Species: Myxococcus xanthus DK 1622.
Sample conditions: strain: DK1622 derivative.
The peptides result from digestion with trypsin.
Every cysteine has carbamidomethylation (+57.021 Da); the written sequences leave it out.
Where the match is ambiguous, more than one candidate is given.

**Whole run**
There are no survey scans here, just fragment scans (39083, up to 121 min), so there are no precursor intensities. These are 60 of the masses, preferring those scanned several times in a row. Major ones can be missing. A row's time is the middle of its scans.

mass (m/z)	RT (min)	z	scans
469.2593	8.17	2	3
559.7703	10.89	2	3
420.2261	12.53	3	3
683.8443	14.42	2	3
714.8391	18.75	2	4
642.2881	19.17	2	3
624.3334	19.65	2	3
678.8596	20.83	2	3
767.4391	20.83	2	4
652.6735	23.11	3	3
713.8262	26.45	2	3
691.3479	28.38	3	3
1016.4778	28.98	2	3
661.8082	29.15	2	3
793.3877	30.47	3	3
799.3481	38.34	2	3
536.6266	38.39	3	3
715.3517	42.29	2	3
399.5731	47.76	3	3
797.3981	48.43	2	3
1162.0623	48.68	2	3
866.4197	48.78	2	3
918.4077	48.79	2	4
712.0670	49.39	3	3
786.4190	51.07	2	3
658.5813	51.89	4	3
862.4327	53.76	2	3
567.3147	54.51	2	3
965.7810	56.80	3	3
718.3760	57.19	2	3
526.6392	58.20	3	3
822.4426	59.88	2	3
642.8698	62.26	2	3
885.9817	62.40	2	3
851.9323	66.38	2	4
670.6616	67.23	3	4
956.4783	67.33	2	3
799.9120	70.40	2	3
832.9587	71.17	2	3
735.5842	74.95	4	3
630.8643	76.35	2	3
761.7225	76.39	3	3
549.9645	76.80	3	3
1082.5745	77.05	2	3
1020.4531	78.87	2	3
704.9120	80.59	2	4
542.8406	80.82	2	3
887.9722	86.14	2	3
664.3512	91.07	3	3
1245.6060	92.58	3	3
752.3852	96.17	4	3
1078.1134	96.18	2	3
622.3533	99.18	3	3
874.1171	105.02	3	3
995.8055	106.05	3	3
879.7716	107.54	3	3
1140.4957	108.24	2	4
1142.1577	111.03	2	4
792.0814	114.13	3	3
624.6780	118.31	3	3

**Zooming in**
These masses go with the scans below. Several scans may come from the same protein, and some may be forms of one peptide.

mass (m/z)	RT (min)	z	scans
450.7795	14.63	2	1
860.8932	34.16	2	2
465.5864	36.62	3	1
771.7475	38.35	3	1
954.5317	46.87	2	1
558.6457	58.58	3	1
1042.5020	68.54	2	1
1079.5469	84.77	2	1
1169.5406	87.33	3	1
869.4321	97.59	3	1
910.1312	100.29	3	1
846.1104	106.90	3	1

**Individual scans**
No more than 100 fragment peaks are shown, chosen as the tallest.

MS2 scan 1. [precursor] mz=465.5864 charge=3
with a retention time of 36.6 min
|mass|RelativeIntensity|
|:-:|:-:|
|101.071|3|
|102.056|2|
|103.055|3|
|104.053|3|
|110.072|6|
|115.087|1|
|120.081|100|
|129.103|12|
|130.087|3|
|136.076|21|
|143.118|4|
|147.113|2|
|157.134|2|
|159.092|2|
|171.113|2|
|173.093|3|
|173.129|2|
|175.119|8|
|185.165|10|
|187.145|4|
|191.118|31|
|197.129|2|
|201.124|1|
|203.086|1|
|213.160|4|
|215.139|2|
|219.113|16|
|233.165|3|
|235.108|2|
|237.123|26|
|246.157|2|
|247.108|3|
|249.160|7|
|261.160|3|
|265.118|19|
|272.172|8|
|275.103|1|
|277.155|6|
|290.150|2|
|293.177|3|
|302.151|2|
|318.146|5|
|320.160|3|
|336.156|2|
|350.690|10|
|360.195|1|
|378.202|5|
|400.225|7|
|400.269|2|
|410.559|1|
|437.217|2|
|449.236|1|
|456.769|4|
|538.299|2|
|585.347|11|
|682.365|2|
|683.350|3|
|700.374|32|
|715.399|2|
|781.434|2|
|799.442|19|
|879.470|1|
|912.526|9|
Annotation:
| m/z | ion |
|---|---|
| 175.12 | y1 |
| 272.17 | y2 |
| 400.27 | y3 |
| 585.35 | y5 |
| 293.18 | y5++ |
| 700.37 | y6 |
| 350.69 | y6++ |
| 799.44 | y7 |
| 400.23 | y7++ |
| 912.53 | y8 |
| 456.77 | y8++ |
| 538.30 | y9++ |
| 219.11 | b2 |
| 320.16 | b3 |
| 683.35 | y6-NH3 |
| 302.15 | b3-H2O |
| 191.12 | a2 |
| 173.09 | internal AT |
| 185.17 | internal LV-CO |
| 213.16 | internal LV |
| 237.12 | internal TY-CO |
| 247.11 | internal TY-H2O |
| 249.16 | internal YL-CO |
| 265.12 | internal TY |
| 277.16 | internal YL |
| 318.15 | internal ATY-H2O |
| 336.16 | internal ATY |
| 378.20 | internal TYL |
| 449.24 | internal ATYL |
| 101.07 | Imm-Q |
| 120.08 | Imm-F |
| 136.08 | Imm-Y |
Interpretation: FATYLVN(deam)GQKPR
Probability: 0.50
Runners-up: FATYIVN(deam)GQKPR 0.50

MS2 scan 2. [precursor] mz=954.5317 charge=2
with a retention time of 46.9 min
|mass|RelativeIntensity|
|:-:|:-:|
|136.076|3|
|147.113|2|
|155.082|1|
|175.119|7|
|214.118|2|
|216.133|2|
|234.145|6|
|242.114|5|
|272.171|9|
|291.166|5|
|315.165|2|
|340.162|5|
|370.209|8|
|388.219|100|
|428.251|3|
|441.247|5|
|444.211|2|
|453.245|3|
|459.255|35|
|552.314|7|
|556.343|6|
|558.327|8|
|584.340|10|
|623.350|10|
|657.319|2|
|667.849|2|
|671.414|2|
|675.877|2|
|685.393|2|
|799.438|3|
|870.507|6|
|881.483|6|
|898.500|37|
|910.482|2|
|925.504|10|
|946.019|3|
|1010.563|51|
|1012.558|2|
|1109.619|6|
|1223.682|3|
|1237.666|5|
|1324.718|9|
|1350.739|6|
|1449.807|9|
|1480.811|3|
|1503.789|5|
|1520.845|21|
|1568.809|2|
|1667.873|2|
Annotation:
| m/z | ion |
|---|---|
| 147.11 | y1 |
| 234.15 | y2 |
| 291.17 | y3 |
| 388.22 | y4 |
| 459.26 | y5 |
| 558.33 | y6 |
| 671.41 | y7 |
| 1010.56 | y11 |
| 1109.62 | y12 |
| 1223.68 | y13 |
| 1324.72 | y14 |
| 1480.81 | y16 |
| 428.25 | b4 |
| 584.34 | b6 |
| 685.39 | b7 |
| 799.44 | b8 |
| 898.50 | b9 |
| 1237.67 | b13 |
| 1350.74 | b14 |
| 675.88 | b14++ |
| 1449.81 | b15 |
| 1520.85 | b16 |
| 881.48 | b19++ |
| 216.13 | y2-H2O |
| 370.21 | y4-H2O |
| 441.25 | y5-H2O |
| 556.34 | a6 |
| 870.51 | a9 |
| 946.02 | prec-NH3++ |
| 155.08 | internal PG |
| 214.12 | internal NV |
| 242.11 | internal PGS |
| 315.17 | internal VTN |
| 340.16 | internal PGGQ |
| 453.25 | internal PGGQL |
| 552.31 | internal PGGQLV |
Interpretation: KLGEGVTNVPGGQLVAPGSK
Probability: 0.99

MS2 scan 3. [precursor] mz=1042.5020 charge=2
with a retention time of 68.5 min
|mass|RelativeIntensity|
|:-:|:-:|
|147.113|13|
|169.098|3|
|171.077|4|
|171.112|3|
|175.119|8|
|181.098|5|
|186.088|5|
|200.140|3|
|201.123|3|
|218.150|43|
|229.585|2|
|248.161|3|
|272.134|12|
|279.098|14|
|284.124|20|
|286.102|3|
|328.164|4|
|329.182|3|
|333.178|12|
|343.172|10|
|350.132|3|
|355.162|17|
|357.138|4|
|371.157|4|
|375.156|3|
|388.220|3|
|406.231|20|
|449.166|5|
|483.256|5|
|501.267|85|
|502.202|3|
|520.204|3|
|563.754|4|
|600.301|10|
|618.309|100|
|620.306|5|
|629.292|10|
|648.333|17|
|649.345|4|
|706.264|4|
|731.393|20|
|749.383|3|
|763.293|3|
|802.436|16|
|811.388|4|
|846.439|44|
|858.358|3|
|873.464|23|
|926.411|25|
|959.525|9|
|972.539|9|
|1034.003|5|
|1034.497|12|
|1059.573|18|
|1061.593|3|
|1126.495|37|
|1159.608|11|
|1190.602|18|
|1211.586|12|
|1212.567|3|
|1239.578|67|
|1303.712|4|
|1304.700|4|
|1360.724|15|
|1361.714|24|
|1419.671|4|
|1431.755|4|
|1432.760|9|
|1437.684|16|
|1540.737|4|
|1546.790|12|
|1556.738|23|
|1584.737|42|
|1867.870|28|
Annotation:
| m/z | ion |
|---|---|
| 147.11 | y1 |
| 248.16 | y2 |
| 406.23 | y4 |
| 618.31 | y6 |
| 731.39 | y7 |
| 802.44 | y8 |
| 873.46 | y9 |
| 972.54 | y10 |
| 1059.57 | y11 |
| 1190.60 | y12 |
| 1303.71 | y13 |
| 1360.72 | y14 |
| 1431.76 | y15 |
| 1546.79 | y16 |
| 279.10 | b2 |
| 388.22 | y4-H2O |
| 600.30 | y6-H2O |
| 449.17 | b4-H2O |
| 520.20 | b5-H2O |
| 706.26 | b7-H2O |
| 763.29 | b8-H2O |
| 329.18 | internal SVAA |
| 371.16 | internal PDGT |
Interpretation: YDSTAN(deam)AGLMSVAALPDGTTK
Probability: 0.85
Runners-up: YDSTANAGLMSVAALPDGTTK isolated at M+1 0.05

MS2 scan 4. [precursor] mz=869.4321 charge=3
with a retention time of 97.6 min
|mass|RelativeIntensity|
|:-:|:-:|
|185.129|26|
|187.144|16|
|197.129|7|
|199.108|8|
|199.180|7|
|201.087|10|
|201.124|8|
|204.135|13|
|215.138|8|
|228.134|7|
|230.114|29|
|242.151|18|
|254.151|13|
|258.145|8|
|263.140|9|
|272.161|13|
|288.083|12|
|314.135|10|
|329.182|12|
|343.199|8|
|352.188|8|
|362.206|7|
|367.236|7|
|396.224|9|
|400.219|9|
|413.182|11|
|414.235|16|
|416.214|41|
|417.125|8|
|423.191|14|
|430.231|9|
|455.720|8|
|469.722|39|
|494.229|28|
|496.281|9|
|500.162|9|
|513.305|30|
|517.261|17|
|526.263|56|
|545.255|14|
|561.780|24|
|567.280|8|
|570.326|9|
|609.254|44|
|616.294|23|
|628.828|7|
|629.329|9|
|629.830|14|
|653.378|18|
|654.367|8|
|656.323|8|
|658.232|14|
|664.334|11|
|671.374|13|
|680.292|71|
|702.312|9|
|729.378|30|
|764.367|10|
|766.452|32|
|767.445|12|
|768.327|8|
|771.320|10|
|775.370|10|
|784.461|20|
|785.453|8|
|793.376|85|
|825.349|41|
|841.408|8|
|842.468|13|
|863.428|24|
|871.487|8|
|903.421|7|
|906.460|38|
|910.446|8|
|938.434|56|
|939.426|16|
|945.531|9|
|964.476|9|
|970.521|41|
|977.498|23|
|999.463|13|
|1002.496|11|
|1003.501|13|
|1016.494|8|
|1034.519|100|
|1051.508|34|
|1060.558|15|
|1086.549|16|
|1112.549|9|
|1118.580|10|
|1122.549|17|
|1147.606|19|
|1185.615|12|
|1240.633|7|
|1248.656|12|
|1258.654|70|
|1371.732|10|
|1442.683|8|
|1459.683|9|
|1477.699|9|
Annotation:
| m/z | ion |
|---|---|
| 204.14 | y2 |
| 416.21 | y4 |
| 517.26 | y5 |
| 664.33 | y6 |
| 863.43 | y8 |
| 964.48 | y9 |
| 1051.51 | y10 |
| 526.26 | y10++ |
| 272.16 | b3 |
| 1086.55 | b11 |
| 1185.62 | b12 |
| 775.37 | y7-NH3 |
| 567.28 | y11-NH3++ |
| 254.15 | b3-H2O |
| 367.24 | b4-H2O |
Interpretation: LGTLPSGPFTDVAAEVSTAQFTPDGK
Probability: 0.90

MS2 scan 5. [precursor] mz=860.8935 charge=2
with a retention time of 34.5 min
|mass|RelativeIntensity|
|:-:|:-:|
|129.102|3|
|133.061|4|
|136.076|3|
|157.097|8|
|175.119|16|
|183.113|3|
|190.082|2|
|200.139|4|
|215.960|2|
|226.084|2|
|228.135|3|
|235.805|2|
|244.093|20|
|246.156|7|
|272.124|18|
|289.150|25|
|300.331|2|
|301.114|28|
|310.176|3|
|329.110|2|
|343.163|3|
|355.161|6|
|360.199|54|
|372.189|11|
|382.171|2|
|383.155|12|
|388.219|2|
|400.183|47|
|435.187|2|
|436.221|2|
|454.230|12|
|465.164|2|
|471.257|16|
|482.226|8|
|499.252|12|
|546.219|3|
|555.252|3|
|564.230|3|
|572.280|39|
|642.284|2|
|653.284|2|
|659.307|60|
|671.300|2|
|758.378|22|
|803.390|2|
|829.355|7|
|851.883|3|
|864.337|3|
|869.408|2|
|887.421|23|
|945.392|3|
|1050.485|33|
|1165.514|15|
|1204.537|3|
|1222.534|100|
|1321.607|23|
Annotation:
| m/z | ion |
|---|---|
| 175.12 | y1 |
| 360.20 | y3 |
| 572.28 | y5 |
| 659.31 | y6 |
| 758.38 | y7 |
| 887.42 | y8 |
| 1050.49 | y9 |
| 1165.51 | y10 |
| 1222.53 | y11 |
| 1321.61 | y12 |
| 157.10 | b2 |
| 272.12 | b3 |
| 400.18 | b4 |
| 499.25 | b5 |
| 671.30 | b7 |
| 555.25 | y5-NH3 |
| 642.28 | y6-NH3 |
| 869.41 | y8-H2O |
| 382.17 | b4-H2O |
| 383.16 | b4-NH3 |
| 482.23 | b5-NH3 |
| 653.28 | b7-H2O |
| 945.39 | b9-H2O |
| 129.10 | a2 |
| 372.19 | a4 |
| 471.26 | a5 |
| 851.88 | prec-H2O++ |
| 200.14 | internal QV-CO |
| 228.14 | internal QV |
| 244.09 | internal DQ |
| 301.11 | internal GDQ |
| 343.16 | internal DQV |
| 435.19 | internal VGDY |
| 465.16 | internal GDYE |
| 136.08 | Imm-Y |
Interpretation: VGDQVGDYEVSPDGQR
Probability: 0.99

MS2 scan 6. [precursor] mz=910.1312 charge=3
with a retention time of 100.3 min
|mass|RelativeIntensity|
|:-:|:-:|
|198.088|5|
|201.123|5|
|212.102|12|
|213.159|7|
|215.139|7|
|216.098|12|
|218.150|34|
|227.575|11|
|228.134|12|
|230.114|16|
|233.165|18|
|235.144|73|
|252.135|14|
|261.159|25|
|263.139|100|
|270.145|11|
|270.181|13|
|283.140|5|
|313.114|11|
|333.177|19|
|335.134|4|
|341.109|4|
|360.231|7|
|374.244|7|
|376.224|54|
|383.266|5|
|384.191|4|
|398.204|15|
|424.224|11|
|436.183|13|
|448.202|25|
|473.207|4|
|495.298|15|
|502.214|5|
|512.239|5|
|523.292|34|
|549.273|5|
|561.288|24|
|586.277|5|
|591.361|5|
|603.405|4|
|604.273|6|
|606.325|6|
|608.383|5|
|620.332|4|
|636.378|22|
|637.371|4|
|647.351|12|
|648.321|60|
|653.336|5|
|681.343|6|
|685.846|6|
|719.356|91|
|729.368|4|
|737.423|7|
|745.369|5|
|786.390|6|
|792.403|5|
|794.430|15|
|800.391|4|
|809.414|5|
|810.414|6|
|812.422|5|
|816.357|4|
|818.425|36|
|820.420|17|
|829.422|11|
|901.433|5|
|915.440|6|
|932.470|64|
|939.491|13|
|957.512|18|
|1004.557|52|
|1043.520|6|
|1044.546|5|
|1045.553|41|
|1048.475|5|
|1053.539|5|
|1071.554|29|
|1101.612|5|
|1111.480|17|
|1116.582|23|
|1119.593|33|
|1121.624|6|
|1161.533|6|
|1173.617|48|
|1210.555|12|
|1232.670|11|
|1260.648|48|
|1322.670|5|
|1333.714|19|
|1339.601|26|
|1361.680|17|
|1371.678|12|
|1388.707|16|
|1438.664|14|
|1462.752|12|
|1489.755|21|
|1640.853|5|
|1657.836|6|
Annotation:
| m/z | ion |
|---|---|
| 218.15 | y2 |
| 333.18 | y3 |
| 448.20 | y4 |
| 561.29 | y5 |
| 648.32 | y6 |
| 719.36 | y7 |
| 818.43 | y8 |
| 932.47 | y9 |
| 1045.55 | y10 |
| 1116.58 | y11 |
| 1173.62 | y12 |
| 1260.65 | y13 |
| 1388.71 | y14 |
| 1489.76 | y15 |
| 745.37 | y15++ |
| 1657.84 | y17 |
| 829.42 | y17++ |
| 263.14 | b2 |
| 376.22 | b3 |
| 523.29 | b4 |
| 636.38 | b5 |
| 737.42 | b6 |
| 957.51 | b8 |
| 1071.55 | b9 |
| 201.12 | y2-NH3 |
| 915.44 | y9-NH3 |
| 1371.68 | y14-NH3 |
| 685.85 | y14-H2O++ |
| 820.42 | y17-H2O++ |
| 939.49 | b8-H2O |
| 1053.54 | b9-H2O |
| 1322.67 | b12-H2O |
| 235.14 | a2 |
| 495.30 | a4 |
| 608.38 | a5 |
| 198.09 | internal QS-H2O |
| 212.10 | internal NP |
| 213.16 | internal VL |
| 215.14 | internal LT |
| 216.10 | internal QS |
| 228.13 | internal LN |
| 230.11 | internal TQ |
| 233.17 | internal LF-CO |
| 252.14 | internal PAT-H2O |
| 261.16 | internal LF |
| 270.15 | internal PAT |
| 283.14 | internal NPA |
| 335.13 | internal GYN |
| 360.23 | internal VLF |
| 374.24 | internal LFL |
| 384.19 | internal NPAT |
| 398.20 | internal PATQ |
| 436.18 | internal TGYN |
Interpretation: YVLFLTGYNPATQSGALNVASLDDAK
Probability: 0.99

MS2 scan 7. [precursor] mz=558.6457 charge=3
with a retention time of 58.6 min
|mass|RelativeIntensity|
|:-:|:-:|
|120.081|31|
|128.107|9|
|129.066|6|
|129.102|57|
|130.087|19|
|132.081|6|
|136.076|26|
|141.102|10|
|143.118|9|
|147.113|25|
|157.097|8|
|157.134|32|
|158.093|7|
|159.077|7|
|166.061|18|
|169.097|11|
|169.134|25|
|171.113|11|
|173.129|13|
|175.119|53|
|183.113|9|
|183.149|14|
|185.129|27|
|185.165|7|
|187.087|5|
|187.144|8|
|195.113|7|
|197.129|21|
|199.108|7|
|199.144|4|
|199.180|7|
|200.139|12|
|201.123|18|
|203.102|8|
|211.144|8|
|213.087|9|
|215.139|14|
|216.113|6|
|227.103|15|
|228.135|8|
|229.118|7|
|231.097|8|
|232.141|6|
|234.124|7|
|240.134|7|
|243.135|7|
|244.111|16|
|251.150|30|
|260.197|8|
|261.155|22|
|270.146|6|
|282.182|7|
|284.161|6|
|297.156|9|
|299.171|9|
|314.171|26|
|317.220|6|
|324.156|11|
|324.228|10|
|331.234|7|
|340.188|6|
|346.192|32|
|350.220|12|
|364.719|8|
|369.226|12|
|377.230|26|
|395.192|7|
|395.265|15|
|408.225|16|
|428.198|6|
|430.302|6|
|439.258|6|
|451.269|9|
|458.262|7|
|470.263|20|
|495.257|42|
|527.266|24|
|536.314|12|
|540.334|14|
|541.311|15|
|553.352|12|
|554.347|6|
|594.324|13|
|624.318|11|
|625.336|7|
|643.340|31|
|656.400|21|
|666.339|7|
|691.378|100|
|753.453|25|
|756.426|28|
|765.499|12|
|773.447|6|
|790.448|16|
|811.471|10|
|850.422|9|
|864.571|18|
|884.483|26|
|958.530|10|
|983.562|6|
Annotation:
| m/z | ion |
|---|---|
| 147.11 | y1 |
| 261.16 | y3 |
| 408.23 | y4 |
| 495.26 | y5 |
| 594.32 | y6 |
| 691.38 | y7 |
| 346.19 | y7++ |
| 790.45 | y8 |
| 458.26 | b4 |
| 643.34 | b6 |
| 756.43 | b7 |
| 884.48 | b8 |
| 983.56 | b9 |
| 129.10 | y1-H2O |
| 130.09 | y1-NH3 |
| 625.34 | b6-H2O |
| 284.16 | internal PVS |
| 299.17 | internal QGI |
| 120.08 | Imm-F |
Interpretation: KTLDQGIQVPVSFGGK
Probability: 0.99

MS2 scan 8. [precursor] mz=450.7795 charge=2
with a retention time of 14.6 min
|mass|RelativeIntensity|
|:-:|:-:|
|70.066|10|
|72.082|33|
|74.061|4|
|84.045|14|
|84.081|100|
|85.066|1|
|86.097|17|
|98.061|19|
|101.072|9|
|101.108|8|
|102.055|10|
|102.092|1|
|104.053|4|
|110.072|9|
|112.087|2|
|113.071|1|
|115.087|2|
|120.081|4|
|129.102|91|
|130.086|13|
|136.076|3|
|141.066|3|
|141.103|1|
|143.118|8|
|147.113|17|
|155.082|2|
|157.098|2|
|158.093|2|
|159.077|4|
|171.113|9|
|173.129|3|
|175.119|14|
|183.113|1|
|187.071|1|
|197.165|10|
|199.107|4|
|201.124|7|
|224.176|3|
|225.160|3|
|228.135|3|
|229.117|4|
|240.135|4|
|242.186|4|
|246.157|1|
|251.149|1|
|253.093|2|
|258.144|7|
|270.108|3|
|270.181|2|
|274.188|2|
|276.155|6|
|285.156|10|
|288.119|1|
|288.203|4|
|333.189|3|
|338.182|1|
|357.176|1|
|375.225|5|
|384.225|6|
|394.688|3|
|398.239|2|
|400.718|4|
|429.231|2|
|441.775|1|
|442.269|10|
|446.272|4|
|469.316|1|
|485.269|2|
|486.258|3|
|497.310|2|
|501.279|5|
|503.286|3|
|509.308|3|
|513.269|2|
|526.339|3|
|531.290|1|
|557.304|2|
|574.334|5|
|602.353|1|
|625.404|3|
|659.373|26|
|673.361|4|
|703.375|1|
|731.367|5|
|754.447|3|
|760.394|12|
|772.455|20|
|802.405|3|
Annotation:
| m/z | ion |
|---|---|
| 147.11 | y1 |
| 276.16 | y2 |
| 375.23 | y3 |
| 503.29 | y4 |
| 602.35 | y5 |
| 659.37 | y6 |
| 772.46 | y7 |
| 242.19 | b2 |
| 526.34 | b5 |
| 625.40 | b6 |
| 754.45 | b7 |
| 129.10 | y1-H2O |
| 130.09 | y1-NH3 |
| 258.14 | y2-H2O |
| 485.27 | y4-H2O |
| 486.26 | y4-NH3 |
| 224.18 | b2-H2O |
| 225.16 | b2-NH3 |
| 509.31 | b5-NH3 |
| 101.11 | a1 |
| 441.78 | prec-H2O++ |
| 442.27 | prec-NH3++ |
| 270.18 | internal LGV |
| 285.16 | internal GVQ |
| 357.18 | internal QVE |
| 384.23 | internal GVQV |
| 398.24 | internal LGVQ |
| 72.08 | Imm-V |
| 84.05 | Imm-E-H2O |
| 84.08 | Imm-K-NH3 |
| 86.10 | Imm-L/I |
| 101.07 | Imm-Q |
| 102.06 | Imm-E |
Interpretation: KLGVQVEK
Probability: 0.99

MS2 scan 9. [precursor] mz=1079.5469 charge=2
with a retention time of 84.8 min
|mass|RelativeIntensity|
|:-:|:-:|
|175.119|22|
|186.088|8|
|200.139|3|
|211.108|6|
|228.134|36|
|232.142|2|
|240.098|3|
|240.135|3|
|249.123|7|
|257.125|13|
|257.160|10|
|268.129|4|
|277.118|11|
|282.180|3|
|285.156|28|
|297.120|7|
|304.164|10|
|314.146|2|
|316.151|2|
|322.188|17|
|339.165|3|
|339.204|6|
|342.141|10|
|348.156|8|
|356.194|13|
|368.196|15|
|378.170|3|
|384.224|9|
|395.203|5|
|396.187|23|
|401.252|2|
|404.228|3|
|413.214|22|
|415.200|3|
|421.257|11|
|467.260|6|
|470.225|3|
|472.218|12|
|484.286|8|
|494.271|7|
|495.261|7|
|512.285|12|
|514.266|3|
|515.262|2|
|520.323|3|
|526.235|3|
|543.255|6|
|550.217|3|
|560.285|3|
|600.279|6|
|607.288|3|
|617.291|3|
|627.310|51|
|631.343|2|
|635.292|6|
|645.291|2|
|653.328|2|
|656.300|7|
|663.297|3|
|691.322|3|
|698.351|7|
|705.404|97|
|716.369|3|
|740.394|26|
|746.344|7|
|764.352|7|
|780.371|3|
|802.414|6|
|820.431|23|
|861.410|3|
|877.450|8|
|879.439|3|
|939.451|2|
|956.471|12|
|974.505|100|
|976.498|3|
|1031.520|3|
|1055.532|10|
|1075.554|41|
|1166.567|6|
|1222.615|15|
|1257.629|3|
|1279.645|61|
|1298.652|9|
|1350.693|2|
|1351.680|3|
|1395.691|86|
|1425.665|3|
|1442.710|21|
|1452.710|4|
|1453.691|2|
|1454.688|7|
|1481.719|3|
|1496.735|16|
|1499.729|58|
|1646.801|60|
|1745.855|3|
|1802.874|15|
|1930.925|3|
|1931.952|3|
Annotation:
| m/z | ion |
|---|---|
| 175.12 | y1 |
| 322.19 | y2 |
| 421.26 | y3 |
| 520.32 | y4 |
| 705.40 | y6 |
| 820.43 | y7 |
| 877.45 | y8 |
| 974.51 | y9 |
| 1075.55 | y10 |
| 1222.62 | y11 |
| 1279.65 | y12 |
| 1442.71 | y13 |
| 1499.73 | y14 |
| 1646.80 | y15 |
| 1745.86 | y16 |
| 1802.87 | y17 |
| 1930.93 | y18 |
| 228.13 | b2 |
| 356.19 | b3 |
| 413.21 | b4 |
| 512.29 | b5 |
| 716.37 | b7 |
| 879.44 | b8 |
| 1453.69 | b14 |
| 404.23 | y3-NH3 |
| 1425.67 | y13-NH3 |
| 1481.72 | y14-H2O |
| 211.11 | b2-NH3 |
| 339.17 | b3-NH3 |
| 395.20 | b4-H2O |
| 396.19 | b4-NH3 |
| 494.27 | b5-H2O |
| 495.26 | b5-NH3 |
| 1166.57 | b11-H2O |
| 200.14 | a2 |
| 484.29 | a5 |
| 186.09 | internal QG |
| 249.12 | internal FT |
| 257.13 | internal QQ |
| 285.16 | internal QGV |
| 304.16 | internal GVF |
| 314.15 | internal QQG |
| 384.22 | internal GQVV |
Interpretation: VQQGVFGYGFTPGN(deam)GQVVFR
Probability: 0.90

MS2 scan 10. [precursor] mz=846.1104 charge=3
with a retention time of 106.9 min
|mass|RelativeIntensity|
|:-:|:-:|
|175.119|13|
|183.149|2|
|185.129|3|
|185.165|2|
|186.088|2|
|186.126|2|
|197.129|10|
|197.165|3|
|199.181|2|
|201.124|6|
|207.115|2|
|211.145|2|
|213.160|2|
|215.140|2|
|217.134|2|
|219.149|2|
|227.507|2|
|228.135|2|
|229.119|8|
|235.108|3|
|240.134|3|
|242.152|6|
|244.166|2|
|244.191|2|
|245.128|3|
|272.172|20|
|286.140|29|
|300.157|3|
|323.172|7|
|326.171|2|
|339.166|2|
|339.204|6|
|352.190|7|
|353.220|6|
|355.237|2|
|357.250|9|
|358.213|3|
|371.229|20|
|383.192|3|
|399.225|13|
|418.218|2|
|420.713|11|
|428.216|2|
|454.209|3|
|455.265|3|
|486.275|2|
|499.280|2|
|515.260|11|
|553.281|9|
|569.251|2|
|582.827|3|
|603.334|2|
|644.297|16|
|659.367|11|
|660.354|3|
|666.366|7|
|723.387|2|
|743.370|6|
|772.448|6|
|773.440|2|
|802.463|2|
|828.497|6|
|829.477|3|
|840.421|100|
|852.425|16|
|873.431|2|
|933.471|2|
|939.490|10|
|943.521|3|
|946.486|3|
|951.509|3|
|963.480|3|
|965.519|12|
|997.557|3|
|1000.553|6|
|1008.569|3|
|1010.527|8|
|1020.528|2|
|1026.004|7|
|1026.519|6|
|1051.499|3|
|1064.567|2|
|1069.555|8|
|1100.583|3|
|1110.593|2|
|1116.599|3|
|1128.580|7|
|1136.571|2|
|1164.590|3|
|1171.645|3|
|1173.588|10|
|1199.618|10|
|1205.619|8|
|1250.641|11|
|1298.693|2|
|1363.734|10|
Annotation:
| m/z | ion |
|---|---|
| 175.12 | y1 |
| 272.17 | y2 |
| 515.26 | y5 |
| 644.30 | y6 |
| 743.37 | y7 |
| 840.42 | y8 |
| 420.71 | y8++ |
| 939.49 | y9 |
| 1010.53 | y10 |
| 1173.59 | y11 |
| 1069.56 | y20++ |
| 229.12 | b2 |
| 286.14 | b3 |
| 399.23 | b4 |
| 852.43 | b8 |
| 951.51 | b9 |
| 1064.57 | b10 |
| 1250.64 | b12 |
| 1363.73 | b13 |
| 963.48 | y18-H2O++ |
| 201.12 | a2 |
| 371.23 | a4 |
| 183.15 | internal IP-CO |
| 185.17 | internal VL-CO |
| 197.13 | internal VP |
| 207.12 | internal YA-CO |
| 211.15 | internal IP |
| 213.16 | internal VL |
| 235.11 | internal YA |
| 300.16 | internal LGE |
| 323.17 | internal PPQ |
| 326.17 | internal PVE |
| 383.19 | internal DGIP |
| 454.21 | internal PPQM |
| 553.28 | internal PPQMV |
| 666.37 | internal PPQMVL |
Interpretation: LDGIPPQMVLGELYAVPVEGGEPR
Probability: 0.99

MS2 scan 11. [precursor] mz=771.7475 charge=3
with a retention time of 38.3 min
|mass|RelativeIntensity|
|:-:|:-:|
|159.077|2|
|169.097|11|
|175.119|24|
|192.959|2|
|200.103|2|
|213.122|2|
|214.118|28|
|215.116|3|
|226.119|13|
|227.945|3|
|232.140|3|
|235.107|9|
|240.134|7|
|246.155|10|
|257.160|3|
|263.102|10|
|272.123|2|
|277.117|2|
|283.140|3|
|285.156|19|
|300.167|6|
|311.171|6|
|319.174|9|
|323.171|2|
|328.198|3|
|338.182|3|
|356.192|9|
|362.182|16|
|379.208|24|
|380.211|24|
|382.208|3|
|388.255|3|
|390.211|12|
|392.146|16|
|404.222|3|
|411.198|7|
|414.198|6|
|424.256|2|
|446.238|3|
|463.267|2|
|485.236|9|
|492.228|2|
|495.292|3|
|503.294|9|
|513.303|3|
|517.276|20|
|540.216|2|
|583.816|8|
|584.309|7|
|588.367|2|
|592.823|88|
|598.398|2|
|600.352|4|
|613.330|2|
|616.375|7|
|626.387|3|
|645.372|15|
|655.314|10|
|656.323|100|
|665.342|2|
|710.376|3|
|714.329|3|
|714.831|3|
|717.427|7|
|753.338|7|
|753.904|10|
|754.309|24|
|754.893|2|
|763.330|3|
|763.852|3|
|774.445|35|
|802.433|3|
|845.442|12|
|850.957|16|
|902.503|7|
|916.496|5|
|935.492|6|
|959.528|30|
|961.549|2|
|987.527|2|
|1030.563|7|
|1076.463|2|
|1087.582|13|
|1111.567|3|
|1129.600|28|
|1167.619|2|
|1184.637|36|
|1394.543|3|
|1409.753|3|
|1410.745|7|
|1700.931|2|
Annotation:
| m/z | ion |
|---|---|
| 175.12 | y1 |
| 232.14 | y2 |
| 319.17 | y3 |
| 390.21 | y4 |
| 503.29 | y5 |
| 616.38 | y6 |
| 717.43 | y7 |
| 774.45 | y8 |
| 902.50 | y9 |
| 959.53 | y10 |
| 1030.56 | y11 |
| 1087.58 | y12 |
| 1184.64 | y13 |
| 592.82 | y13++ |
| 1409.75 | y16 |
| 753.90 | y17++ |
| 802.43 | y18++ |
| 850.96 | y19++ |
| 214.12 | b3 |
| 285.16 | b4 |
| 356.19 | b5 |
| 485.24 | b6 |
| 613.33 | b7 |
| 710.38 | b8 |
| 404.22 | b9++ |
| 1129.60 | b13 |
| 215.12 | y2-NH3 |
| 1167.62 | y13-NH3 |
| 583.82 | y13-H2O++ |
| 584.31 | y13-NH3++ |
| 338.18 | b5-H2O |
| 257.16 | a4 |
| 328.20 | a5 |
| 159.08 | internal GT |
| 169.10 | internal AP |
| 226.12 | internal PGA |
| 272.12 | internal AAE |
| 283.14 | internal GAPG |
| 323.17 | internal PPGA |
| 411.20 | internal PGAGQ |
| 446.24 | internal PPPPG |
| 517.28 | internal PPPPGA |
Interpretation: AAAAAEKPPPPGAPGAGQGTLLASGR
Probability: 0.99

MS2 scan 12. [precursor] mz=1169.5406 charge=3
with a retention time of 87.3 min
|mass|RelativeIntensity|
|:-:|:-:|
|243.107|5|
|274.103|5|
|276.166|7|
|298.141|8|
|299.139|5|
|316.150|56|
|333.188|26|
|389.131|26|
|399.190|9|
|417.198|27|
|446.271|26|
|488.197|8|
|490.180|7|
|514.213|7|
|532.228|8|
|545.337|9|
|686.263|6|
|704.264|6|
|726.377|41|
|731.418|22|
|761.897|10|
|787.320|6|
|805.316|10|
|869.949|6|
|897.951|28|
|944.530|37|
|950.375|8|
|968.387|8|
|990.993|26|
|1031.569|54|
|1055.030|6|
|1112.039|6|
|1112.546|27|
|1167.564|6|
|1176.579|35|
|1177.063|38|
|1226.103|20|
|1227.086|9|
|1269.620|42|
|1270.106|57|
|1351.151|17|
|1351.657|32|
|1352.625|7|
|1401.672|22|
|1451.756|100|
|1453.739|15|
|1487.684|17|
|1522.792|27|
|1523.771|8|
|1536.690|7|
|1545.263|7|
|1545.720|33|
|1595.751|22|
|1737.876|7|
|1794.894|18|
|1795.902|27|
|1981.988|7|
Annotation: no ion series assigned
Interpretation: unknown

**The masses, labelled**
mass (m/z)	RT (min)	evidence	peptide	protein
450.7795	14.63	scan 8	KLGVQVEK	aglU
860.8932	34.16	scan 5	VGDQVGDYEVSPDGQR	aglU
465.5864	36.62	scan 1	FATYLVN(deam)GQKPR (I or L uncertain)	aglU
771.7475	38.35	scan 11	AAAAAEKPPPPGAPGAGQGTLLASGR	aglU
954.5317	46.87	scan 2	KLGEGVTNVPGGQLVAPGSK	aglU
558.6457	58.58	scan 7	KTLDQGIQVPVSFGGK	aglU
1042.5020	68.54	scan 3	YDSTAN(deam)AGLMSVAALPDGTTK	aglU
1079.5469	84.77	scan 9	VQQGVFGYGFTPGN(deam)GQVVFR	aglU
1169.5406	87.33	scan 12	unknown	-
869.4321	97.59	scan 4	LGTLPSGPFTDVAAEVSTAQFTPDGK	aglU
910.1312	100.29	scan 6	YVLFLTGYNPATQSGALNVASLDDAK	aglU
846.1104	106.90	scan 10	LDGIPPQMVLGELYAVPVEGGEPR	aglU

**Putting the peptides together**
- Scans 1, 2, 3, 4, 5, 6, 7, 8, 9, 10 and 11: 11 peptides of Adventurous gliding motility protein AglU (aglU, Q1D806). These scans cover residues 43-68, 80-161, 193-218, 247-262, 333-340, 356-376, 422-441 and 508-523 of its 547 residues.